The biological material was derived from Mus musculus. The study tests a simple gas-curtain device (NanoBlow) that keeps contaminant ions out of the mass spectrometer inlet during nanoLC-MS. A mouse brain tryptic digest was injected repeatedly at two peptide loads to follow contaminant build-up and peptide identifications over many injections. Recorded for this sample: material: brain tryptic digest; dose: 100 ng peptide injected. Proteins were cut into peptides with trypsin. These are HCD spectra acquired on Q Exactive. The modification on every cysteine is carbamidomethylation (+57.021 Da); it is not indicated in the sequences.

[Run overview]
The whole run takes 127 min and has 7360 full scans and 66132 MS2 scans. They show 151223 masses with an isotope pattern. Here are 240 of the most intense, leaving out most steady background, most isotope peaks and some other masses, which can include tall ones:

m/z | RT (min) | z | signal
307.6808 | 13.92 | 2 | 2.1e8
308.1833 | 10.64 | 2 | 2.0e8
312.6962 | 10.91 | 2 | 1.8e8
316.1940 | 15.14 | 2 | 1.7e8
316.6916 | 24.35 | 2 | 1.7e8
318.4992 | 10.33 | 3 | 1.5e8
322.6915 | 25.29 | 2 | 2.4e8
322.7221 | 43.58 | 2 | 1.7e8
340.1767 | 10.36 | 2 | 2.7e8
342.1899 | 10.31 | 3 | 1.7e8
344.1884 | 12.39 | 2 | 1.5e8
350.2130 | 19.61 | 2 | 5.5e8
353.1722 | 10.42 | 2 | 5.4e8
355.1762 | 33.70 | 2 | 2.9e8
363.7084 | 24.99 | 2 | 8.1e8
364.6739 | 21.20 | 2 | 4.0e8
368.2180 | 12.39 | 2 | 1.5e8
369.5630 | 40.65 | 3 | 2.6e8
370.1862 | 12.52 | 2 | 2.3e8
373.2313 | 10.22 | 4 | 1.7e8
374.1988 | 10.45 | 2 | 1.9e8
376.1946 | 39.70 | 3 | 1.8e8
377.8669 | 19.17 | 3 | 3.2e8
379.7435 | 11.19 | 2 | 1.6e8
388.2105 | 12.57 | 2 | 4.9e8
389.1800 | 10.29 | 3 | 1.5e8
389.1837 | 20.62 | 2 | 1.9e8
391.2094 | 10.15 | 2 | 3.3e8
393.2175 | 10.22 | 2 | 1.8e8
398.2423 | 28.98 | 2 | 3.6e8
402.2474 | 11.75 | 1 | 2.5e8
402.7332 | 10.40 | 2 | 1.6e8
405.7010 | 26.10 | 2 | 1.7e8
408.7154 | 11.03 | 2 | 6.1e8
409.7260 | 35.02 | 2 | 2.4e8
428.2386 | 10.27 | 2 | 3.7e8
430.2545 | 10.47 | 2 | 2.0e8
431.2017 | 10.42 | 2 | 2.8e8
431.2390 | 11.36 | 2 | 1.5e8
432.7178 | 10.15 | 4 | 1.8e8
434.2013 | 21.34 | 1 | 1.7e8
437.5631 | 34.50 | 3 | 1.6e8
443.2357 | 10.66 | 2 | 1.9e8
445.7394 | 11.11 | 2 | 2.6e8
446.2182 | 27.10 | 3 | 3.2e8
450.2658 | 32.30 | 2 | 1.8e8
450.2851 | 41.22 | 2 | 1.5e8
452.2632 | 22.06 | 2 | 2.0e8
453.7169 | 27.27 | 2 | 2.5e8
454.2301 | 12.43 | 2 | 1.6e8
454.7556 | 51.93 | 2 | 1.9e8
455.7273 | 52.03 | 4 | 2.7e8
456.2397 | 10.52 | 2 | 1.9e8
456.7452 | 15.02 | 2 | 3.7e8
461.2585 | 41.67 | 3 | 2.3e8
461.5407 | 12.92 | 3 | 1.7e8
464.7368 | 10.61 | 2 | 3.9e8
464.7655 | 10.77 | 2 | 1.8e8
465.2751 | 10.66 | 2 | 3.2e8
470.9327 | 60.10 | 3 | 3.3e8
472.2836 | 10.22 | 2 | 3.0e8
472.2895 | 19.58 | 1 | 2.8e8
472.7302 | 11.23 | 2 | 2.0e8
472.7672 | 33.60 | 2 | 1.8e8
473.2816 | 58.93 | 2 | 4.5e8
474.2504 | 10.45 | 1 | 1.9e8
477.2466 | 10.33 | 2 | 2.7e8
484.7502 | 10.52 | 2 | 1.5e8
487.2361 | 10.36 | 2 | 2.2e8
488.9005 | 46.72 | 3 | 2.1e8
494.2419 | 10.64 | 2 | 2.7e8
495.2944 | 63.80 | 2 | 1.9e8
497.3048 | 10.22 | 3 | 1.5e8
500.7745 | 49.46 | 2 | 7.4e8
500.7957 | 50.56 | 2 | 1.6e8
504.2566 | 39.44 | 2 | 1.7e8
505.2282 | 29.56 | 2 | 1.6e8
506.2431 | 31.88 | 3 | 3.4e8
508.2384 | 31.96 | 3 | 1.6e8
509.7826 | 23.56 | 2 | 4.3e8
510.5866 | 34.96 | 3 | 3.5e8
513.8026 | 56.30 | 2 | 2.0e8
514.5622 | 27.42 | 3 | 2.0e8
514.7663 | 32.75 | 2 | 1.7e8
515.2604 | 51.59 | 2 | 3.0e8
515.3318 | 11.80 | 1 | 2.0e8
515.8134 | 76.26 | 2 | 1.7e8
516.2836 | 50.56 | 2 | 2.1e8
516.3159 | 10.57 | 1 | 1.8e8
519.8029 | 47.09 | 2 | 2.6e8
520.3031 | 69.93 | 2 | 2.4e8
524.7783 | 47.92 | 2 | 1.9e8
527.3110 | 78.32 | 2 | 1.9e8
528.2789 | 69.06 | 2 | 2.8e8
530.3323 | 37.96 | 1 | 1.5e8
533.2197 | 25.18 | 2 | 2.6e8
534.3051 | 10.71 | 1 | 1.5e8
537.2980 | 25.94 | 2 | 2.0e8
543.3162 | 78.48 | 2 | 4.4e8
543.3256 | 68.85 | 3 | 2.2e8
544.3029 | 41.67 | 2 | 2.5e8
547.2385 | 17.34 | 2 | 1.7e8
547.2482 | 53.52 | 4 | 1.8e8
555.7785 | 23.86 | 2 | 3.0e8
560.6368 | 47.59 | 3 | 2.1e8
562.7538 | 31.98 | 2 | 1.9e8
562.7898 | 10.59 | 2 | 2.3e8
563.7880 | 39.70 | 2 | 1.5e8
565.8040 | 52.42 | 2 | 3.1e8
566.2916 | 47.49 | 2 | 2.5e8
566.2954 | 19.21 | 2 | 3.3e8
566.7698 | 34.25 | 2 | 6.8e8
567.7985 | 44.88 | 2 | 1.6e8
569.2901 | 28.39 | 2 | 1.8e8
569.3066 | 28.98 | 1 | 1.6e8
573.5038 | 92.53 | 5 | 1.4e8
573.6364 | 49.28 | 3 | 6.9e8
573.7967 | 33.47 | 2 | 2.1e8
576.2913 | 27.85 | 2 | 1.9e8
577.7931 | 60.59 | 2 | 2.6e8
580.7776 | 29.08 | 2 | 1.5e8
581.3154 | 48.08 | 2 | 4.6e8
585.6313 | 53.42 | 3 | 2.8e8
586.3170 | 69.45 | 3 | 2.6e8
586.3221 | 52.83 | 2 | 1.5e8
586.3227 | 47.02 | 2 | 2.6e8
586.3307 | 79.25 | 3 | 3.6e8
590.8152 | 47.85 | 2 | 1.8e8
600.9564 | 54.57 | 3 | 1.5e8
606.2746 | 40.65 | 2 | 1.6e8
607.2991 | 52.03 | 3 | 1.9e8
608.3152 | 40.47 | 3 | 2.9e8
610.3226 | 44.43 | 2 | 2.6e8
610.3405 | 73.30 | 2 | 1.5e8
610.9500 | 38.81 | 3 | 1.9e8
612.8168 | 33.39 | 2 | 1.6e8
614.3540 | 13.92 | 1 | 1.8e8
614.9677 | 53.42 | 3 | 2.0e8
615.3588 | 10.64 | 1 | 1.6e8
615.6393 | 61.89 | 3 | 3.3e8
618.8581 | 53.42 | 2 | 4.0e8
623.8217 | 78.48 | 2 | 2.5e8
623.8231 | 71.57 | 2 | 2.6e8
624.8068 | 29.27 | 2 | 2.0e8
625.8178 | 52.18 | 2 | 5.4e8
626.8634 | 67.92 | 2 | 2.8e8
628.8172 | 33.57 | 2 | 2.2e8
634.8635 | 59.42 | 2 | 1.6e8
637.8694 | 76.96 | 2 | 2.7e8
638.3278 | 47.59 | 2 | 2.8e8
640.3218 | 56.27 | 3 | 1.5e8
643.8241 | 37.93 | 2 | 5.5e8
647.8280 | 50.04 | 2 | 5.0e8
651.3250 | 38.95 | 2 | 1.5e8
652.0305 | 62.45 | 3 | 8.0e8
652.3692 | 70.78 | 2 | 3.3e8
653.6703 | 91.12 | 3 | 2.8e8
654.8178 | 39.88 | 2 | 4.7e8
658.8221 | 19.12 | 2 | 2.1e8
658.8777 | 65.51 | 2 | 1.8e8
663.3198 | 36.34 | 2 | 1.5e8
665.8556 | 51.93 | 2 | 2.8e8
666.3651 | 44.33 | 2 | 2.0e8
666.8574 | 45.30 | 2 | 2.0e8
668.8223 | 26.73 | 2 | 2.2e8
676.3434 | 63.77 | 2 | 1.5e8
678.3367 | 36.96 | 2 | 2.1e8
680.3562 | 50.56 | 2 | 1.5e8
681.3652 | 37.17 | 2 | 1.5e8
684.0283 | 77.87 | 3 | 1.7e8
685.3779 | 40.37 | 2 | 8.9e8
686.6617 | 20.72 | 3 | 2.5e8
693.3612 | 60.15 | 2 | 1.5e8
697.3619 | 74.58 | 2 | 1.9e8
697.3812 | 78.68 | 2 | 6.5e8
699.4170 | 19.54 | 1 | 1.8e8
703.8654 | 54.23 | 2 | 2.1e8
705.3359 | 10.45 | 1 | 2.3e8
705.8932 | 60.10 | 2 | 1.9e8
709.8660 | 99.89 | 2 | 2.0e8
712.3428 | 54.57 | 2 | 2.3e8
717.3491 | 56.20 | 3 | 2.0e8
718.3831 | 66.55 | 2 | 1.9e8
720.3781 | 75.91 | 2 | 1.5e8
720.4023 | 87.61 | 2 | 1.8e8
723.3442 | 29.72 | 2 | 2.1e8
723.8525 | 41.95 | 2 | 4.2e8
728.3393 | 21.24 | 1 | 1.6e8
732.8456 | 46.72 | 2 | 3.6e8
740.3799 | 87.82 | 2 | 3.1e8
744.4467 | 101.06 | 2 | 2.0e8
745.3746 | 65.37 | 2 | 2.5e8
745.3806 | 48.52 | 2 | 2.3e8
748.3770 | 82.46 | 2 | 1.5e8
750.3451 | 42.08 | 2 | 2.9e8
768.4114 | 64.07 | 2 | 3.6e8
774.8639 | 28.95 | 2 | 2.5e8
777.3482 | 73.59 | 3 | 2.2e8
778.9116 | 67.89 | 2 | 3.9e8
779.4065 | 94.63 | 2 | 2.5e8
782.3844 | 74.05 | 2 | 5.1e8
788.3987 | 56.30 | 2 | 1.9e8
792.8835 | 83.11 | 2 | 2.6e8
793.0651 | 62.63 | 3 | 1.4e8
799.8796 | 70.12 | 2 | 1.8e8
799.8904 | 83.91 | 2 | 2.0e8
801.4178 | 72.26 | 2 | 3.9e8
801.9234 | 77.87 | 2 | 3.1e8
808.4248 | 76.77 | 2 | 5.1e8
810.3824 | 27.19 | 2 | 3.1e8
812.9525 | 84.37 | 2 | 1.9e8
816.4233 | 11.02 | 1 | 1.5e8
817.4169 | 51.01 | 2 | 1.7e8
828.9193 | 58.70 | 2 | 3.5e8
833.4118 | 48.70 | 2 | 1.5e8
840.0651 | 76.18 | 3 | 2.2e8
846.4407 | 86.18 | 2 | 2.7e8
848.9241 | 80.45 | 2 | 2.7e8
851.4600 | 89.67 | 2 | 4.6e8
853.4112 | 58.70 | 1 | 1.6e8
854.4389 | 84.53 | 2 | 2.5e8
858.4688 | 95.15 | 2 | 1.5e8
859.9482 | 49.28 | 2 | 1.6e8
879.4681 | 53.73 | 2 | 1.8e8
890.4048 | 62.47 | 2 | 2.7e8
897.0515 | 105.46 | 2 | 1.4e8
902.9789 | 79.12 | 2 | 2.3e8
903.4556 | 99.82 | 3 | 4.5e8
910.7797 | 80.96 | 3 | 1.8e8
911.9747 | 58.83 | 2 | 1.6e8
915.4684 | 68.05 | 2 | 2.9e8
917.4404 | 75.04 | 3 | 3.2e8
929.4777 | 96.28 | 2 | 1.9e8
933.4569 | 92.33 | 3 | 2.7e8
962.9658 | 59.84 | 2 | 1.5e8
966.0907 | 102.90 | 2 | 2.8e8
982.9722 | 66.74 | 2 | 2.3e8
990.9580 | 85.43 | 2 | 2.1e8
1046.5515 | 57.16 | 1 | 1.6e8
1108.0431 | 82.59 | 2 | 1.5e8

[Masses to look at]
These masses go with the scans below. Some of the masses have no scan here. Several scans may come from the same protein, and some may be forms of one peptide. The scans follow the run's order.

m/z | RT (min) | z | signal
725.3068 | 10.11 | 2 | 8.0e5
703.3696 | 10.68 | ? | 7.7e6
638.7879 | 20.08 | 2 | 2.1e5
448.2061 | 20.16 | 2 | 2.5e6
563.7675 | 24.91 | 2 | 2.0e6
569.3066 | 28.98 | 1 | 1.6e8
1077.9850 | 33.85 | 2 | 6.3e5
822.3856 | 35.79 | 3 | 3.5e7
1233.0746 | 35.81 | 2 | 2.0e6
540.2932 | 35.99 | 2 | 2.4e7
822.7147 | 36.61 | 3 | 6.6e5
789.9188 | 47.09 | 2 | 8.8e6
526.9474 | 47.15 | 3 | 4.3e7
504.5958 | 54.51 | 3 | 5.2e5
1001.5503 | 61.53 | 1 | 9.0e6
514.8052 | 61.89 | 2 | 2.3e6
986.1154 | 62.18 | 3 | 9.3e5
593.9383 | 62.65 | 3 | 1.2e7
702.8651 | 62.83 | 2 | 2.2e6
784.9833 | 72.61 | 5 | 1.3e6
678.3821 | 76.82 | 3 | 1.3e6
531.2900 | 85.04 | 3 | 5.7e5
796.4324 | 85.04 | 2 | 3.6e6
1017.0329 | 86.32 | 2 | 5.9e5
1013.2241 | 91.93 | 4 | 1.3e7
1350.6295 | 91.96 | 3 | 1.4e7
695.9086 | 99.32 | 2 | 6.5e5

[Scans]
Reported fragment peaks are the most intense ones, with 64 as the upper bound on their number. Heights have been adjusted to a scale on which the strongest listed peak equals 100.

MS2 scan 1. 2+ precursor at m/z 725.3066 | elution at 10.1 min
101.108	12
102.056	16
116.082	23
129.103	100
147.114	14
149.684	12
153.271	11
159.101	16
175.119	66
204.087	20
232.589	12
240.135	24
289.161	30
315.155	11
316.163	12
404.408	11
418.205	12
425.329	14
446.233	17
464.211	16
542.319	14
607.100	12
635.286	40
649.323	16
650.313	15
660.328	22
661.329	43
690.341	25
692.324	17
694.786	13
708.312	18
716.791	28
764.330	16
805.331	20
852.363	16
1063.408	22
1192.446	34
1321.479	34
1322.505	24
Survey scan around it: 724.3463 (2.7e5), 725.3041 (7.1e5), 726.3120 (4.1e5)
Assignments:
175.119,y(1) +R
289.161,y(2) +N
418.205,y(3) +E
805.331,y(6) +EEE
1063.408,y(8) +EE
1192.446,y(9) +E
1321.479,y(10) +E
240.135,b(2)-H2O
101.108,a(1)
716.791,parent-NH3^2+
102.056,imm E
ID: KEEEEEEEENR (almost certain, 99%)
Protein: Protein FAM177A1 (Fam177a1, Q8BR63)

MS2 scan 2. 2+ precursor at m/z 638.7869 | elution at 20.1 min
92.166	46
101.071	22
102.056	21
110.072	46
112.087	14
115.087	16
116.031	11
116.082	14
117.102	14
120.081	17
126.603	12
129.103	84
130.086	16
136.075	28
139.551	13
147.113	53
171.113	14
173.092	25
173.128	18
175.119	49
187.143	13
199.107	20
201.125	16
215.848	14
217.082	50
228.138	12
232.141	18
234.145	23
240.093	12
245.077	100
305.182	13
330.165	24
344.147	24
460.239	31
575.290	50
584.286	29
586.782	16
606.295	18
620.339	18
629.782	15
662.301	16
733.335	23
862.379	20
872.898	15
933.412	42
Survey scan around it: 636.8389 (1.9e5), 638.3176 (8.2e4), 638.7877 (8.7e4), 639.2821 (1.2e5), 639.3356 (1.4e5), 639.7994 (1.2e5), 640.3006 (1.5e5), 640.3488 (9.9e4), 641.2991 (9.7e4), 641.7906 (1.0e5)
Assignments:
147.113,y(1) +K
234.145,y(2) +S
460.239,y(4) +PE
662.301,y(6) +SD
733.335,y(7) +A
862.379,y(8) +E
933.412,y(9) +A
245.077,b(2) +DE
344.147,b(3) +V
129.103,y(1)-H2O
130.086,y(1)-NH3
217.082,a(2)
629.782,parent-H2O^2+
102.056,imm E
ID: DEVAEASDPESK (almost certain, 99%)
Protein: Huntingtin (Htt, P42859)

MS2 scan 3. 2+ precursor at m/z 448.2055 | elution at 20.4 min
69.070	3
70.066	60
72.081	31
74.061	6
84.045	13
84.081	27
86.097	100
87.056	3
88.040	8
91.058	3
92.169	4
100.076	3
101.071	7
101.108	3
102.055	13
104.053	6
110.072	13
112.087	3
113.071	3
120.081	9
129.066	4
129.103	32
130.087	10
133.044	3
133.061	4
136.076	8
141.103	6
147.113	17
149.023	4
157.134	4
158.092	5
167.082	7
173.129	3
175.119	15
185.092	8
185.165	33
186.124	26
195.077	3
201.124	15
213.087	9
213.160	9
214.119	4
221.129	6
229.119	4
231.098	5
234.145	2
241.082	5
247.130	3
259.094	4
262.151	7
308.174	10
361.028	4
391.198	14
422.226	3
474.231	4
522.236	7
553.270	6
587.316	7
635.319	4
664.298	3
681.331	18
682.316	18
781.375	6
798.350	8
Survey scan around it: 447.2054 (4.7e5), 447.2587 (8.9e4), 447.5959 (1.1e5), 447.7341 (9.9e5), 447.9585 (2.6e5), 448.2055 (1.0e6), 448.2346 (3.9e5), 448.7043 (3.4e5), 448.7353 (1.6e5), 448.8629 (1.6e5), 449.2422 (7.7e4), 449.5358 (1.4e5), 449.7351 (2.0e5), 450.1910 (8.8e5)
Assignments:
147.113,y(1) +K
798.350,y(7)
213.087,b(2) +PD
129.103,y(1)-H2O
130.087,y(1)-NH3
201.124,y(2)-NH3
195.077,b(2)-H2O
185.092,a(2)
70.066,imm P
84.081,imm K-NH3
88.040,imm D
101.108,imm K
120.081,imm F
133.044,imm C(cam)
ID: PDACFSAK (less likely, 30%)
Protein: Non-selective voltage-gated ion channel VDAC1 (Vdac1, Q60932), if the peptide is right

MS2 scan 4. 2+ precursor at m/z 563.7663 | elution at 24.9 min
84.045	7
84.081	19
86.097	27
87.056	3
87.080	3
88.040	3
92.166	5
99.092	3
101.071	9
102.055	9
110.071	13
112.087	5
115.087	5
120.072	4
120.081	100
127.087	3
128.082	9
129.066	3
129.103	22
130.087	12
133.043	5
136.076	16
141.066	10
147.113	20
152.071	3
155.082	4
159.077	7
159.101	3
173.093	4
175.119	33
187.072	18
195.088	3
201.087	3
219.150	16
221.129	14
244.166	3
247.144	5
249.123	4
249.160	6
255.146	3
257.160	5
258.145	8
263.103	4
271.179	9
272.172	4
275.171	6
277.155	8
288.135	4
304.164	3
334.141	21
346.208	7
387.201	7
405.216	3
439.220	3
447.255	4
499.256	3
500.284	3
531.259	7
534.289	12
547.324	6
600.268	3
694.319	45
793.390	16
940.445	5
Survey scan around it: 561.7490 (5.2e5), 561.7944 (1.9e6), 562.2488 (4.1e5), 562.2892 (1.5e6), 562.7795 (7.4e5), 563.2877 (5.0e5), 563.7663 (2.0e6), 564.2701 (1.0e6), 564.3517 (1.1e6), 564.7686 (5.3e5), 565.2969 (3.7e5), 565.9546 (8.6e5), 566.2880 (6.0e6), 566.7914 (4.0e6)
Assignments:
147.113,y(1) +K
275.171,y(2) +Q
346.208,y(3) +A
447.255,y(4) +T
534.289,y(5) +S
694.319,y(6) +C
793.390,y(7) +V
187.072,b(2) +AD
334.141,b(3) +F
129.103,y(1)-H2O
130.087,y(1)-NH3
257.160,y(2)-H2O
258.145,y(2)-NH3
159.077,a(2)
155.082,int TA-H2O
173.093,int TA
219.150,int FV-CO
247.144,int FV
263.103,int DF
84.045,imm Q-NH3
84.081,imm K-NH3
88.040,imm D
101.071,imm Q
120.081,imm F
133.043,imm C(cam)
ID: ADFVCSTAQK (almost certain, 99%)
Protein: Anillin (Anln, Q8K298)

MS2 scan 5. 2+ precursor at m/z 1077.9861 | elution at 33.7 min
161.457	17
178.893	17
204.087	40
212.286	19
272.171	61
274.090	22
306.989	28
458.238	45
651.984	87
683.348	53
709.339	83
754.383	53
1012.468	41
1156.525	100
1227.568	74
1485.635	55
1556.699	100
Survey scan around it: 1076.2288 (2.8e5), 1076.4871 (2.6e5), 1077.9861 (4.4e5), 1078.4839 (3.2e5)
Assignments:
272.171,y(2) +PR
458.238,y(4) +GE
683.348,y(7) +GPA
754.383,y(8) +A
1012.468,y(10) +EE
1156.525,y(12) +GS
1227.568,y(13) +A
1485.635,y(15) +EE
1556.699,y(16) +A
ID: GAASGPSAAEEAGSEEAGPAGEPR (highly likely, 90%)
Protein: Potassium/sodium hyperpolarization-activated cyclic nucleotide-gated channel 2 (Hcn2, O88703)

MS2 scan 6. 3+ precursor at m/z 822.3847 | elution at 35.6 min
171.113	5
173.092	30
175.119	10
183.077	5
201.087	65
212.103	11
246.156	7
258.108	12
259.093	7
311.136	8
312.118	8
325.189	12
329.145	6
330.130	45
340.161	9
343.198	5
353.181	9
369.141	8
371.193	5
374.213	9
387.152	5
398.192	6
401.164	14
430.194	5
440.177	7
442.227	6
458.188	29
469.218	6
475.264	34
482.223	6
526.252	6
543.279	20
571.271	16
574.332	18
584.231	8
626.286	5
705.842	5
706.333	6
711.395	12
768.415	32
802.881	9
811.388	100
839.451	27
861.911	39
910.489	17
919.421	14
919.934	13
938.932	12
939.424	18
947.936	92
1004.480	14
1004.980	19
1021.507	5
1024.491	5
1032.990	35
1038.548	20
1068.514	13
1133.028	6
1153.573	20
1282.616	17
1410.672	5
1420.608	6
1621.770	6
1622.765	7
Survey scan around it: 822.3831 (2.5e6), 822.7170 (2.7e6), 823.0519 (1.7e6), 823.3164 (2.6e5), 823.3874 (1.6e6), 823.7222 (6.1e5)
Assignments:
175.119,y(1) +R
246.156,y(2) +A
374.213,y(3) +Q
475.264,y(4) +T
574.332,y(5) +V
711.395,y(6) +H
768.415,y(7) +G
839.451,y(8) +A
910.489,y(9) +A
1038.548,y(10) +Q
1153.573,y(11) +D
1282.616,y(12) +E
1410.672,y(13) +Q
705.842,y(13)^2+
1621.770,y(15) +PN
811.388,y(15)^2+
861.911,y(16)^2+ +T
919.421,y(17)^2+ +D
947.936,y(18)^2+ +G
1004.480,y(19)^2+ +I
1032.990,y(20)^2+ +G
1068.514,y(21)^2+ +A
1133.028,y(22)^2+ +E
201.087,b(2) +AE
330.130,b(3) +E
401.164,b(4) +A
458.188,b(5) +G
571.271,b(6) +I
802.881,y(15)-NH3^2+
938.932,y(18)-H2O^2+
939.424,y(18)-NH3^2+
183.077,b(2)-H2O
312.118,b(3)-H2O
440.177,b(5)-H2O
173.092,a(2)
430.194,a(5)
543.279,a(6)
171.113,int GI
212.103,int PN
258.108,int QE
259.093,int EE
340.161,int PNQ
371.193,int EAGI
387.152,int EEAG
584.231,int PNQED
1004.980,y(19)^2+ 13C
1622.765,y(15) 13C
ID: AEEAGIGDTPNQEDQAAGHVTQAR (almost certain, 99%)
Protein: a variant or close relative of Microtubule-associated protein tau (Mapt, P10637)

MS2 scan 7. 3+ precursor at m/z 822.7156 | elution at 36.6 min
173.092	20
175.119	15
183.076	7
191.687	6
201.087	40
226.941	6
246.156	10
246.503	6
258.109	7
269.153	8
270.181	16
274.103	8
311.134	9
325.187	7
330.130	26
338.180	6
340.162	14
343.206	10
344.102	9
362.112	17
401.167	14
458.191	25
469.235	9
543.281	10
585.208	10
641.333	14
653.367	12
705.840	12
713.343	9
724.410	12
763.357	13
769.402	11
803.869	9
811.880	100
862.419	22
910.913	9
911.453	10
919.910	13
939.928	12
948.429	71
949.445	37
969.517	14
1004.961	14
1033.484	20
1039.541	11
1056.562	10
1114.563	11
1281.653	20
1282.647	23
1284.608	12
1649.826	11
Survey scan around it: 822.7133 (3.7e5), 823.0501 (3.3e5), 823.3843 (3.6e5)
Against scan 6, this peptide measures about 0.99 Da heavier. Recurring here: scan 6's b(2), b(3), b(4), b(5), y(1) and y(2). Moved by the same mass, divided by the ion's charge: scan 6's y(7) to 769.402, y(10) to 1039.541, y(15)^2+ to 811.880, y(17)^2+ to 919.910, y(18)^2+ to 948.429.
Assignments:
175.119,y(1) +R
246.156,y(2) +A
769.402,y(7)
1039.541,y(10) +QAA
763.357,y(14)^2+
811.880,y(15)^2+ +P
919.910,y(17)^2+ +DT
948.429,y(18)^2+ +G
1004.961,y(19)^2+ +I
1033.484,y(20)^2+ +G
201.087,b(2) +AE
330.130,b(3) +E
401.167,b(4) +A
458.191,b(5) +G
910.913,y(17)-H2O^2+
939.928,y(18)-NH3^2+
183.076,b(2)-H2O
173.092,a(2)
258.109,int QE
274.103,int GDT
340.162,int PNQ
ID: AEEAGIGDTPNQEDQAAGHVTQ[Deamidated]AR (more likely than not, 75%) / AEEAGIGDTPN[Deamidated]QEDQAAGHVTQAR (less likely, 10%)
The site of the modification is ambiguous.
Protein: a variant or close relative of Microtubule-associated protein tau (Mapt, P10637)

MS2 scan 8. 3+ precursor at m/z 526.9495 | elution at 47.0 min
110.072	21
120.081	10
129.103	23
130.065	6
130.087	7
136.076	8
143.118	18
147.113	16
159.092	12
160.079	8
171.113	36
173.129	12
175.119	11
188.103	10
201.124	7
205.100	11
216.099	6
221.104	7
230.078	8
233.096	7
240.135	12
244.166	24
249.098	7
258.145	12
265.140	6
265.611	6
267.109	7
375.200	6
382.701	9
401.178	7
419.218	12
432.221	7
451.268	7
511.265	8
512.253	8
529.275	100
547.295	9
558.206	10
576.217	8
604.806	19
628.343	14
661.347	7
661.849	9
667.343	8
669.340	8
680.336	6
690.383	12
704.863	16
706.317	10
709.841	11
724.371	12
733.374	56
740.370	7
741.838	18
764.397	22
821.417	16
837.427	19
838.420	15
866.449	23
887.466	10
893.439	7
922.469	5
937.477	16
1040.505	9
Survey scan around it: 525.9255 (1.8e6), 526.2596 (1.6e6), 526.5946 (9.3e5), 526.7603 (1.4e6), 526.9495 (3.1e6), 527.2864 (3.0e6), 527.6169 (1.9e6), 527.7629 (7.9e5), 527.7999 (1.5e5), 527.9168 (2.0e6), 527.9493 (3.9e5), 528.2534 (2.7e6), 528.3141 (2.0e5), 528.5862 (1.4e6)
Assignments:
147.113,y(1) +K
375.200,y(4) +GGN
188.103,y(4)^2+
432.221,y(5) +G
529.275,y(6) +P
265.140,y(6)^2+
628.343,y(7) +V
866.449,y(9) +TH
547.295,y(11)^2+ +NI
604.806,y(12)^2+ +D
661.347,y(13)^2+ +L
704.863,y(14)^2+ +S
733.374,y(15)^2+ +G
171.113,b(2) +IG
258.145,b(3) +S
129.103,y(1)-H2O
130.087,y(1)-NH3
512.253,y(6)-NH3
724.371,y(15)-H2O^2+
240.135,b(3)-H2O
143.118,a(2)
173.129,int SL-CO
201.124,int SL
230.078,int DN
110.072,imm H
661.849,y(13)^2+ 13C
ID: IGSLDNITHVPGGGNK (almost certain, 99%)
Protein: Microtubule-associated protein tau (Mapt, P10637)
Probably co-isolated: VAM[Oxidation]SHFEPSEYIR, charge 3, m/z 527.92; its peaks: y(1) 175.119, y(3) 451.268, y(5) 667.343, y(6) 764.397, y(7) 893.439, y(8) 1040.505

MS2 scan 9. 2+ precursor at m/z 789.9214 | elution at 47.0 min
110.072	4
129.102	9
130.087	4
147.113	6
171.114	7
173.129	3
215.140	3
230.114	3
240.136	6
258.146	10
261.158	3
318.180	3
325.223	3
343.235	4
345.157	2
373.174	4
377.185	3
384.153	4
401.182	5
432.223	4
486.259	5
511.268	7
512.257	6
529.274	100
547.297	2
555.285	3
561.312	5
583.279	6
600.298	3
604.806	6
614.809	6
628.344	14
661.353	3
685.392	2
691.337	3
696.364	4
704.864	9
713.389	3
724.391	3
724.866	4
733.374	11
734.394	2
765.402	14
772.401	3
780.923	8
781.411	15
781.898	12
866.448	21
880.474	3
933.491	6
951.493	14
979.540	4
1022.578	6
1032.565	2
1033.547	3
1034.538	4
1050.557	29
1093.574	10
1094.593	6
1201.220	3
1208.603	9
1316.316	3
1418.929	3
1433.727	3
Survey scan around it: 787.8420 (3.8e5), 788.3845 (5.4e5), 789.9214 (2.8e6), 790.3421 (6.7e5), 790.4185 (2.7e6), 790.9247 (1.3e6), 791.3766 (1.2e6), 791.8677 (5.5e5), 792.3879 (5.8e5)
Same neutral mass as scan 8, in a different charge state and at about the same time. Shared peaks include that scan's y(6), y(7), y(9), y(11)^2+, y(12)^2+, y(13)^2+, y(14)^2+ and y(15)^2+.
Assignments:
147.113,y(1) +K
261.158,y(2) +N
318.180,y(3) +G
432.223,y(5) +GG
529.274,y(6) +P
628.344,y(7) +V
765.402,y(8) +H
866.448,y(9) +T
979.540,y(10) +I
1093.574,y(11) +N
547.297,y(11)^2+
1208.603,y(12) +D
604.806,y(12)^2+
661.353,y(13)^2+ +L
704.864,y(14)^2+ +S
733.374,y(15)^2+ +G
171.114,b(2) +IG
258.146,b(3) +S
486.259,b(5) +LD
600.298,b(6) +N
713.389,b(7) +I
951.493,b(9) +TH
1050.557,b(10) +V
129.102,y(1)-H2O
130.087,y(1)-NH3
512.257,y(6)-NH3
724.866,y(15)-NH3^2+
240.136,b(3)-H2O
583.279,b(6)-NH3
696.364,b(7)-NH3
933.491,b(9)-H2O
1032.565,b(10)-H2O
1033.547,b(10)-NH3
685.392,a(7)
780.923,parent-H2O^2+
781.411,parent-NH3^2+
215.140,int IT
373.174,int GSLD
110.072,imm H
ID: IGSLDNITHVPGGGNK (almost certain, 99%)
Protein: Microtubule-associated protein tau (Mapt, P10637)

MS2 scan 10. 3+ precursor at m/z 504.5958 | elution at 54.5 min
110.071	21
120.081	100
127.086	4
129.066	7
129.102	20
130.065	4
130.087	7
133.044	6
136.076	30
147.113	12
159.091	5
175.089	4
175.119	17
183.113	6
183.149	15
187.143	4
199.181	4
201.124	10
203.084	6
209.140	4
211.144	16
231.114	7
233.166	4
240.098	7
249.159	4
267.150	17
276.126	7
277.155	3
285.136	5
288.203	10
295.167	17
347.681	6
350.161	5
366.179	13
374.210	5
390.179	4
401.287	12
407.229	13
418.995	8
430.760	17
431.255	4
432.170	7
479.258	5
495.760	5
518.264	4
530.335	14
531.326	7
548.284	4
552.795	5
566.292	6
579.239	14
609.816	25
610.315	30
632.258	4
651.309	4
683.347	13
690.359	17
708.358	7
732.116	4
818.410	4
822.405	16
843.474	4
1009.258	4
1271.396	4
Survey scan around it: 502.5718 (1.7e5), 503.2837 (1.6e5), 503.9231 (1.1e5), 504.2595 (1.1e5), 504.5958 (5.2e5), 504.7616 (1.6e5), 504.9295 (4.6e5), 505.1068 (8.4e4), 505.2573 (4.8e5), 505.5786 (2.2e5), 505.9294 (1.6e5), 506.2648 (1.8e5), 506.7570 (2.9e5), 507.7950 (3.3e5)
Assignments:
175.119,y(1) +R
288.203,y(2) +L
401.287,y(3) +L
530.335,y(4) +E
690.359,y(5) +C
818.410,y(6) +Q
366.179,b(3) +DLH
479.258,b(4) +L
566.292,b(5) +S
347.681,b(6)^2+ +Q
822.405,b(7) +Q
548.284,b(5)-H2O
201.124,a(2)
110.071,imm H
133.044,imm C(cam)
ID: DLHLSQQCELLR (almost certain, 99%)
Protein: 1-phosphatidylinositol 4,5-bisphosphate phosphodiesterase (Plcb4, Q91UZ1)

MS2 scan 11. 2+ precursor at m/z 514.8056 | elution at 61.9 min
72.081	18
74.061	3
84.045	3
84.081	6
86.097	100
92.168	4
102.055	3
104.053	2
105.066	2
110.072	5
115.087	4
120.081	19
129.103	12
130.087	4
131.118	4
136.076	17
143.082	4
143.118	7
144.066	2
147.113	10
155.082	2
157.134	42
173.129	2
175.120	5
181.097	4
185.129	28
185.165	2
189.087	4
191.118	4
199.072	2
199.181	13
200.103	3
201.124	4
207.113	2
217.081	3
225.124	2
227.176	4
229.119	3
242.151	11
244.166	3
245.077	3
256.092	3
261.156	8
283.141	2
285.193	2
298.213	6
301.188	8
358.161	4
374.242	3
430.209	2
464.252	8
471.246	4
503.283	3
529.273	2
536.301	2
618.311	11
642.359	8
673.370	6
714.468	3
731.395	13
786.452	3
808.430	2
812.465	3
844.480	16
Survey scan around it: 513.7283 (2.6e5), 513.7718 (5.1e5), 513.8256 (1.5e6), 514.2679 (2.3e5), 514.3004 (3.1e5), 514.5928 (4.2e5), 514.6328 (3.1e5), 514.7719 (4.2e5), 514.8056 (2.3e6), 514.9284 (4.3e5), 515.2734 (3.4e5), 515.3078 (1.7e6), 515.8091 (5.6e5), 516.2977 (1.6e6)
Assignments:
147.113,y(1) +K
261.156,y(2) +N
374.242,y(3) +L
503.283,y(4) +E
618.311,y(5) +D
731.395,y(6) +I
844.480,y(7) +L
185.129,b(2) +AL
298.213,b(3) +L
129.103,y(1)-H2O
130.087,y(1)-NH3
157.134,a(2)
199.181,int LL-CO
201.124,int ID-CO
217.081,int DE-CO
227.176,int LL
229.119,int ID
245.077,int DE
358.161,int IDE
471.246,int LIDE
84.045,imm E-H2O
84.081,imm K-NH3
86.097,imm L/I
102.055,imm E
ID: ALLIDELNK (almost certain, 99%)
Protein: Anillin (Anln, Q8K298)

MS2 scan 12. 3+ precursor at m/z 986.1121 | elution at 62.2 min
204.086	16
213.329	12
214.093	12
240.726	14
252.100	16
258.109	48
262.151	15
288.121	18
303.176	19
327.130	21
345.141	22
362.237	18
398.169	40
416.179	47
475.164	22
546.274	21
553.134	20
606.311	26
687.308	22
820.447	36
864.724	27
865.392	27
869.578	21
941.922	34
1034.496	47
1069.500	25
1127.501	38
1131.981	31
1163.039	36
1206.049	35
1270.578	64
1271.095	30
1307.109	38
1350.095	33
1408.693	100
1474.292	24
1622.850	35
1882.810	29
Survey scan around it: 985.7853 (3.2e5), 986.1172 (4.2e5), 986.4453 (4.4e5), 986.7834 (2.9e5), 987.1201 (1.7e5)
Assignments:
362.237,y(3) +SKK
606.311,y(5) +DE
820.447,y(7) +TI
1408.693,y(12)
941.922,y(16)^2+
1069.500,y(19)^2+ +AAI
1206.049,y(22)^2+ +SAD
1270.578,y(23)^2+ +E
258.109,b(3) +GAE
345.141,b(4) +S
416.179,b(5) +A
327.130,b(4)-H2O
398.169,b(5)-H2O
288.121,int AES
475.164,int MNND
ID: GAESAESADAAIMNNDPNFTETIDESKK selected as M+1 (more likely than not, 80%)
Protein: Contactin-associated protein-like 2 (Cntnap2, Q9CPW0), if the peptide is right

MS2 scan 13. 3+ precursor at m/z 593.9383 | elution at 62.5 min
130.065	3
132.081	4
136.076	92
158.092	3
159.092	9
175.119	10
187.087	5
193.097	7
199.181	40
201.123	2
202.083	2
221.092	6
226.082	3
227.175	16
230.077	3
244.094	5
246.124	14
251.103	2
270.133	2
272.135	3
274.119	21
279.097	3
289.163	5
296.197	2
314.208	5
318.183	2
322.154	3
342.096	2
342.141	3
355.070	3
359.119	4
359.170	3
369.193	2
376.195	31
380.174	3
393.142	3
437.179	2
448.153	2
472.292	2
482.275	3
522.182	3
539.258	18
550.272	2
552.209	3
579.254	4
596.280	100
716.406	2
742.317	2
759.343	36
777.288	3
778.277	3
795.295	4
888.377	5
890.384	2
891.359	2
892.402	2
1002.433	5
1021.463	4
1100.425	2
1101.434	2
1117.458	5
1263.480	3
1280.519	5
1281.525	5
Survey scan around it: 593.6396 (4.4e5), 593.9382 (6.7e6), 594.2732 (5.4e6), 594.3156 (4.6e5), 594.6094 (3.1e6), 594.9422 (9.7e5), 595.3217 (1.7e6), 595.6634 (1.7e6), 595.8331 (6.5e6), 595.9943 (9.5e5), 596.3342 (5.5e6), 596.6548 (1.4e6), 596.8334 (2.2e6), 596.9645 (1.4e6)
Assignments:
175.119,y(1) +R
289.163,y(2) +N
376.195,y(3) +S
539.258,y(4) +Y
270.133,y(4)^2+
596.280,y(5) +G
759.343,y(6) +Y
380.174,y(6)^2+
1002.433,y(8) +NE
1117.458,y(9) +D
1280.519,y(10) +Y
227.175,b(2) +LI
314.208,b(3) +S
1021.463,b(8)
158.092,y(1)-NH3
272.135,y(2)-NH3
359.170,y(3)-NH3
579.254,y(5)-NH3
742.317,y(6)-NH3
1100.425,y(9)-NH3
296.197,b(3)-H2O
482.275,b(4)-H2O
199.181,a(2)
193.097,int YG-CO
201.123,int IS
202.083,int SN
221.092,int YG
226.082,int NE-H2O
230.077,int DN
244.094,int NE
246.124,int SW-CO
251.103,int YS
274.119,int SW
279.097,int YD
359.119,int DNE
393.142,int YDN
522.182,int YDNE
552.209,int SWYD
136.076,imm Y
159.092,imm W
1101.434,y(9)-NH3 13C
1281.525,y(10) 13C
ID: LISWYDNEYGYSNR (almost certain, 99%)
Protein: Glyceraldehyde-3-phosphate dehydrogenase (Gapdh, P16858)

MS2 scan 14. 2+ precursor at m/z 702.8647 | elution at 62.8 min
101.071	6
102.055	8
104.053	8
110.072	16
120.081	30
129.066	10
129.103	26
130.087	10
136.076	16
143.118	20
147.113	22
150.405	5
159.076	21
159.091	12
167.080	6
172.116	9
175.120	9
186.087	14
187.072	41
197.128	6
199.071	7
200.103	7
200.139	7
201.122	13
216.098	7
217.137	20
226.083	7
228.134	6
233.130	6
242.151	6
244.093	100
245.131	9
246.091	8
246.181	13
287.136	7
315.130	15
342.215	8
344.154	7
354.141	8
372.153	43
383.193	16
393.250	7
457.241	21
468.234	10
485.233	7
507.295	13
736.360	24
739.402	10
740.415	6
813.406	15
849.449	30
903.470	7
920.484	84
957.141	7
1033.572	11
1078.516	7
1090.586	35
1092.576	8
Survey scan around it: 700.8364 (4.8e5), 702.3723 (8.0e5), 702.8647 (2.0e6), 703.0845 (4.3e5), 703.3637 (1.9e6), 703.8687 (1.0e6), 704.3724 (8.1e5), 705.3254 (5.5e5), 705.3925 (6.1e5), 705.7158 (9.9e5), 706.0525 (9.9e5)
Assignments:
147.113,y(1) +K
246.181,y(2) +V
393.250,y(3) +F
507.295,y(4) +N
736.360,y(6) +ND
849.449,y(7) +L
920.484,y(8) +A
1033.572,y(9) +I
1090.586,y(10) +G
187.072,b(2) +DA
244.093,b(3) +G
315.130,b(4) +A
372.153,b(5) +G
485.233,b(6) +I
129.103,y(1)-H2O
130.087,y(1)-NH3
903.470,y(8)-NH3
226.083,b(3)-H2O
354.141,b(5)-H2O
159.076,a(2)
216.098,a(3)
287.136,a(4)
344.154,a(5)
457.241,a(6)
101.071,int AG-CO
129.066,int AG
186.087,int GAG
200.103,int AGA
200.139,int LN-CO
228.134,int LN
242.151,int AGI
120.081,imm F
ID: DAGAGIALNDNFVK (almost certain, 99%)
Protein: Glyceraldehyde-3-phosphate dehydrogenase (Gapdh, P16858)

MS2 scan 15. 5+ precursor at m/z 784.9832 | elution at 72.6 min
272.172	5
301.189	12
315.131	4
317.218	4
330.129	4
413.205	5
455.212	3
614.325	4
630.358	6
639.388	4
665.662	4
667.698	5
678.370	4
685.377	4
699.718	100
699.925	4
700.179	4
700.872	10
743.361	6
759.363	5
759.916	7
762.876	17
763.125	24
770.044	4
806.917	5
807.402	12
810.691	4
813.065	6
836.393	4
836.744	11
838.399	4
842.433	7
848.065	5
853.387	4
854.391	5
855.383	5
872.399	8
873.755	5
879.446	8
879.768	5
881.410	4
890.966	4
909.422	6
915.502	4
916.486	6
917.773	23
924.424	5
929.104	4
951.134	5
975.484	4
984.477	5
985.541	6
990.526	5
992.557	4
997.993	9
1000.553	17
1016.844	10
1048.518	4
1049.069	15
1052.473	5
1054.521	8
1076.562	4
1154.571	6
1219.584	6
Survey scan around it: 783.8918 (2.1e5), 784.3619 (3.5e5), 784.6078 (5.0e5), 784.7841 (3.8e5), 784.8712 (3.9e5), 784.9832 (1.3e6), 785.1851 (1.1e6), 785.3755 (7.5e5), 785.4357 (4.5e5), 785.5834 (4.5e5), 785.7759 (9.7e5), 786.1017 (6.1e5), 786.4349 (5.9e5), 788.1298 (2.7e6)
Assignments:
272.172,y(2) +PR
630.358,y(5) +TEK
915.502,y(8) +GID
700.872,y(12)^2+
806.917,y(14)^2+ +PD
842.433,y(15)^2+ +A
997.993,y(18)^2+ +SSH
665.662,y(18)^3+
1054.521,y(19)^2+ +I
1154.571,y(21)^2+ +EA
770.044,y(21)^3+
813.065,y(22)^3+ +E
836.744,y(23)^3+ +A
879.446,y(24)^3+ +Q
917.773,y(25)^3+ +D
984.477,y(27)^3+ +TV
1016.844,y(28)^3+ +P
614.325,b(6)
743.361,b(7) +E
872.399,b(8) +E
854.391,b(8)-H2O
855.383,b(8)-NH3
1052.473,b(10)-H2O
315.131,int DQA
330.129,int AEE
413.205,int PTVD
ID: VTVDQAEEPTVDQAEEAISSHAPDLKEN[Deamidated]GIDTEKPR selected as M+1 (highly likely, 90%)
Protein: A-kinase anchor protein 5 (Akap5, D3YVF0)

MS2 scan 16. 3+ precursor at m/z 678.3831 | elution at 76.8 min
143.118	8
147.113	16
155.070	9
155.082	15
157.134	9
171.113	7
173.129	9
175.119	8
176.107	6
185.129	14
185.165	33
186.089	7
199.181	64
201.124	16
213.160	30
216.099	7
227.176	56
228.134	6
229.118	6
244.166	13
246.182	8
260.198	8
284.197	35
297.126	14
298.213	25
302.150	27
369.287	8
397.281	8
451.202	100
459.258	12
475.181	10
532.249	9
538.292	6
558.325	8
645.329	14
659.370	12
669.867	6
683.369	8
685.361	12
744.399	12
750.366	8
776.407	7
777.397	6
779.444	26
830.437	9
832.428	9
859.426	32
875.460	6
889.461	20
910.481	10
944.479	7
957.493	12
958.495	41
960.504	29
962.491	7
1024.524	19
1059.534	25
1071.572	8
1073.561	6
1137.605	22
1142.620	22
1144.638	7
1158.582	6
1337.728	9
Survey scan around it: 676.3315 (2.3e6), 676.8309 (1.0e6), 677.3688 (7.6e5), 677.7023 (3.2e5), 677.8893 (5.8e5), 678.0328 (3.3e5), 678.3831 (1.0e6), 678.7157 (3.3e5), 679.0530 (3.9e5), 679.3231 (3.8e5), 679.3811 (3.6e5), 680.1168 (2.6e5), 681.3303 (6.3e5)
Assignments:
147.113,y(1) +K
246.182,y(2) +V
779.444,y(7)
910.481,y(8) +M
1024.524,y(9) +N
1137.605,y(10) +I
1337.728,y(12) +SI
227.176,b(2) +IL
298.213,b(3) +A
397.281,b(4) +V
199.181,a(2)
369.287,a(4)
ID: ILAVNGQSIINMPHADIVK (almost certain, 99%)
Protein: Membrane-associated guanylate kinase, WW and PDZ domain-containing protein 2 (Magi2, Q9WVQ1)
Probably co-isolated: LVAIVDVIDQNR, charge 2, m/z 677.89; its peaks: y(1) 175.119, b(2) 213.160, b(3) 284.197, y(4) 532.249, y(5) 645.329, y(6) 744.399, y(7) 859.426, y(8) 958.495, y(10) 1142.620

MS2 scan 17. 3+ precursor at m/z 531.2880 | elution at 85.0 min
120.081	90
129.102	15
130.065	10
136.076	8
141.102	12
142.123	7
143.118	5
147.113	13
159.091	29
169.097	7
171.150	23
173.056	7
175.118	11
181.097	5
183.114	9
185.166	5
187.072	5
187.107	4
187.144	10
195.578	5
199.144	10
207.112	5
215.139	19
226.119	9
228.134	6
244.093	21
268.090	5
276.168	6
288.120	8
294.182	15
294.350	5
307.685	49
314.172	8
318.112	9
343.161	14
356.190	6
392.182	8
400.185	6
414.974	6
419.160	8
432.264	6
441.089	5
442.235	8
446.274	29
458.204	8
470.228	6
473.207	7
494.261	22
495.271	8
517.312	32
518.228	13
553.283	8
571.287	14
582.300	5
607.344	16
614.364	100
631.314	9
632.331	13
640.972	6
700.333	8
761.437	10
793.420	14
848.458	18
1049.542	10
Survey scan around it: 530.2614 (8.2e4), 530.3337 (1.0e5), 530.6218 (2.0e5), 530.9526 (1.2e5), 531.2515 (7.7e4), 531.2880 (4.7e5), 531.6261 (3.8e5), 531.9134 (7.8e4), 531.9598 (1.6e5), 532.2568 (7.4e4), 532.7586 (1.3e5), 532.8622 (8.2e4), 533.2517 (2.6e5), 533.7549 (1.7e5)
Assignments:
175.118,y(1) +R
276.168,y(2) +T
446.274,y(4) +GI
517.312,y(5) +A
614.364,y(6) +P
307.685,y(6)^2+
761.437,y(7) +F
848.458,y(8) +S
215.139,b(2) +IT
631.314,b(6)
187.144,a(2)
141.102,int PA-CO
169.097,int PA
187.072,int GE
226.119,int PAG
288.120,int TGE
318.112,int GEM
419.160,int TGEM
120.081,imm F
ID: ITGEMVLSFPAGITR (almost certain, 99%)
Protein: SH3-containing GRB2-like protein 3-interacting protein 1 (Sgip1, Q8VD37)

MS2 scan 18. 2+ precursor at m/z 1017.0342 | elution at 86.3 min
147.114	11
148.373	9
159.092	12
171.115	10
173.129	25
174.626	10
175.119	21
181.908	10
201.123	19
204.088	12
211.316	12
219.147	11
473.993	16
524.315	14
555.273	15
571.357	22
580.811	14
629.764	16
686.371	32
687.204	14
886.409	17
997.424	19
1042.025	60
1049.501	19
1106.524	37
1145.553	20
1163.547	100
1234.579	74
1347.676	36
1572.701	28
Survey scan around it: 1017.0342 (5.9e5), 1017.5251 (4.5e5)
Assignments:
175.119,y(1) +R
571.357,y(5)
1049.501,y(10)
1106.524,y(11) +G
1163.547,y(12) +G
1234.579,y(13) +A
1347.676,y(14) +L
686.371,b(7)
555.273,b(6)-H2O
173.129,int SI-CO
201.123,int SI
ID: SGSIVELLAGGGSSCSPVLSR (highly likely, 90%)
Protein: Huntingtin (Htt, P42859)

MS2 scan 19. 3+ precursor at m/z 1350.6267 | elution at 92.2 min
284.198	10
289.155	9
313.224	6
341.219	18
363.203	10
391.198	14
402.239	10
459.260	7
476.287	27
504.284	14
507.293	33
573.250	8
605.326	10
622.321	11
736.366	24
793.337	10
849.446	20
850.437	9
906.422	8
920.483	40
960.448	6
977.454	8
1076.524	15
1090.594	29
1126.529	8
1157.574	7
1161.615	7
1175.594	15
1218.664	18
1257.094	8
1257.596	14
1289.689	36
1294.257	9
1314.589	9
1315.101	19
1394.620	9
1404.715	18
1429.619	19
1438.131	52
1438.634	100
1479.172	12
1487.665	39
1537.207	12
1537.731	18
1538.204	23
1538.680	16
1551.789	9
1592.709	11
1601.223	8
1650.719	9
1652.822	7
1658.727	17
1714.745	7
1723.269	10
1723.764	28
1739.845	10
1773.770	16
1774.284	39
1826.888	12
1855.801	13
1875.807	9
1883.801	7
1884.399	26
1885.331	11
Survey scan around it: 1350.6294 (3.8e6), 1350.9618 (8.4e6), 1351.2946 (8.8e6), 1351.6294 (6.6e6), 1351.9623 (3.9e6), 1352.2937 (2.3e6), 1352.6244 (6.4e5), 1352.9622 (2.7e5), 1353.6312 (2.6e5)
Relative to scan 14, this peptide measures about 2645.14 Da heavier. Recurring here: scan 14's y(4), y(6), y(7), y(8) and y(10).
Assignments:
507.293,y(4)
622.321,y(5) +D
736.366,y(6) +N
849.446,y(7) +L
920.483,y(8) +A
1090.594,y(10) +GI
1161.615,y(11) +A
1218.664,y(12) +G
1289.689,y(13) +A
1404.715,y(14) +D
1551.789,y(15) +F
1652.822,y(16) +T
1739.845,y(17) +S
1826.888,y(18) +S
1126.529,y(22)^2+
1257.094,y(24)^2+ +FN
1314.589,y(25)^2+ +D
1394.620,y(26)^2+ +C
1438.131,y(27)^2+ +S
1487.665,y(28)^2+ +V
1537.207,y(29)^2+ +V
1658.727,y(31)^2+ +DQ
1723.269,y(32)^2+ +E
1773.770,y(33)^2+ +T
1883.801,y(35)^2+ +GY
284.198,b(3) +GIL
341.219,b(4) +G
504.284,b(5) +Y
605.326,b(6) +T
977.454,b(9) +EDQ
1076.524,b(10) +V
1175.594,b(11) +V
1601.223,b(31)^2+
1714.745,b(33)^2+ +LN
1429.619,y(27)-NH3^2+
1479.172,y(28)-NH3^2+
960.448,b(9)-NH3
1157.574,b(11)-H2O
1592.709,b(31)-NH3^2+
313.224,a(4)
476.287,a(5)
1257.596,y(24)^2+ 13C
1315.101,y(25)^2+ 13C
1438.634,y(27)^2+ 13C
1723.764,y(32)^2+ 13C
1774.284,y(33)^2+ 13C
ID: GILGYTEDQVVSCDFNSNSHSSTFDAGAGIALNDNFVK (almost certain, 99%)
Protein: Glyceraldehyde-3-phosphate dehydrogenase (Gapdh, P16858)

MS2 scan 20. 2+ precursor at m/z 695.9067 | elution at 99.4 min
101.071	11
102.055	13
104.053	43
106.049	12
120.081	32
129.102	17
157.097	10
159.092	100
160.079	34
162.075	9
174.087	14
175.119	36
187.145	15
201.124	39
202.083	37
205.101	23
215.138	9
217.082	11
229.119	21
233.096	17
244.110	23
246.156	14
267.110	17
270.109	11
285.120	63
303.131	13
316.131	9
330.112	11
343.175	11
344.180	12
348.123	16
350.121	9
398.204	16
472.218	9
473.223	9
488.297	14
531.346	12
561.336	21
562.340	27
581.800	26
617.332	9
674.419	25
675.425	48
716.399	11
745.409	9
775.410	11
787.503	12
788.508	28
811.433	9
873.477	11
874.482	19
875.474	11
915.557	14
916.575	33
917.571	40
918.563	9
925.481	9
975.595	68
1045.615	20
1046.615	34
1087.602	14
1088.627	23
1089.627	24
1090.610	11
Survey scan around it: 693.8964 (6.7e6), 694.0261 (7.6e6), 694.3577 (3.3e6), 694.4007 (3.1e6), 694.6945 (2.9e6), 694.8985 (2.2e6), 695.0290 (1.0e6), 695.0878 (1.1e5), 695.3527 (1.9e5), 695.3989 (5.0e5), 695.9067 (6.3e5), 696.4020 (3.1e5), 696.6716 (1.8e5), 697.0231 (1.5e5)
Assignments:
531.346,y(5)
975.595,y(9)
488.297,y(9)^2+
202.083,b(2) +NS
303.131,b(3) +T
129.102,y(1)-H2O
285.120,b(3)-H2O
398.204,b(4)-H2O
174.087,a(2)
120.081,imm F
ID: NSTLPSFLTAVLK (highly likely, 90%)
Protein: Huntingtin (Htt, P42859)

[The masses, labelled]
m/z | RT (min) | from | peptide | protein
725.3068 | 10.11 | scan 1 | KEEEEEEEENR | Fam177a1
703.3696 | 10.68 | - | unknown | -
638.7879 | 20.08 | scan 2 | DEVAEASDPESK | Htt
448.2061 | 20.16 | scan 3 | PDACFSAK (only a guess) | Vdac1, if the peptide is right
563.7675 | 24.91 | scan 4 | ADFVCSTAQK | Anln
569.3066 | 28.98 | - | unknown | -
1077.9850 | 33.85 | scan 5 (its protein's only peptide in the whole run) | GAASGPSAAEEAGSEEAGPAGEPR | Hcn2 (rests on one peptide)
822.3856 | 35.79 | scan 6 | AEEAGIGDTPNQEDQAAGHVTQAR | a variant or close relative of Mapt
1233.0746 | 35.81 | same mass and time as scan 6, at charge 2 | AEEAGIGDTPNQEDQAAGHVTQAR | a variant or close relative of Mapt
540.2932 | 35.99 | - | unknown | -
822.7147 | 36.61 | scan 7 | AEEAGIGDTPNQEDQAAGHVTQ[Deamidated]AR (site uncertain) | a variant or close relative of Mapt
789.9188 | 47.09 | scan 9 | IGSLDNITHVPGGGNK | Mapt
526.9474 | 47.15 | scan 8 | IGSLDNITHVPGGGNK | Mapt
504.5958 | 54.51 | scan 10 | DLHLSQQCELLR | Plcb4
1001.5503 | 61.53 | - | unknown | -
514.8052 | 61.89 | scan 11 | ALLIDELNK | Anln
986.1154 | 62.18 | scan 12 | GAESAESADAAIMNNDPNFTETIDESKK selected as M+1 (uncertain) | Cntnap2, if the peptide is right
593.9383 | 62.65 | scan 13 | LISWYDNEYGYSNR | Gapdh
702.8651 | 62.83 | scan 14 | DAGAGIALNDNFVK | Gapdh
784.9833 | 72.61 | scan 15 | VTVDQAEEPTVDQAEEAISSHAPDLKEN[Deamidated]GIDTEKPR selected as M+1 | Akap5
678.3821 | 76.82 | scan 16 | ILAVNGQSIINMPHADIVK | Magi2
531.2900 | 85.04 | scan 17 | ITGEMVLSFPAGITR | Sgip1
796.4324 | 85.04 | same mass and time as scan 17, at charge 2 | ITGEMVLSFPAGITR | Sgip1
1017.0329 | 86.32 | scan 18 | SGSIVELLAGGGSSCSPVLSR | Htt
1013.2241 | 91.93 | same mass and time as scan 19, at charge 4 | GILGYTEDQVVSCDFNSNSHSSTFDAGAGIALNDNFVK | Gapdh
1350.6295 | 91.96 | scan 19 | GILGYTEDQVVSCDFNSNSHSSTFDAGAGIALNDNFVK | Gapdh
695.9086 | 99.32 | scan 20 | NSTLPSFLTAVLK | Htt

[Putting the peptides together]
- Scans 2, 18 and 20: 3 peptides of Huntingtin (Htt, P42859). These scans cover residues 396-416, 631-642 and 2358-2370 of its 3119 residues.
- Scans 4 and 11: 2 peptides of Anillin (Anln, Q8K298). These scans cover residues 766-774 and 812-821 of its 1121 residues.
- Scans 6, 7, 8 and 9: 2 peptides of Microtubule-associated protein tau (Mapt, P10637) or of its close relatives.
- Scans 13, 14 and 19: 3 peptides of Glyceraldehyde-3-phosphate dehydrogenase (Gapdh, P16858). These scans cover residues 270-321 of its 333 residues.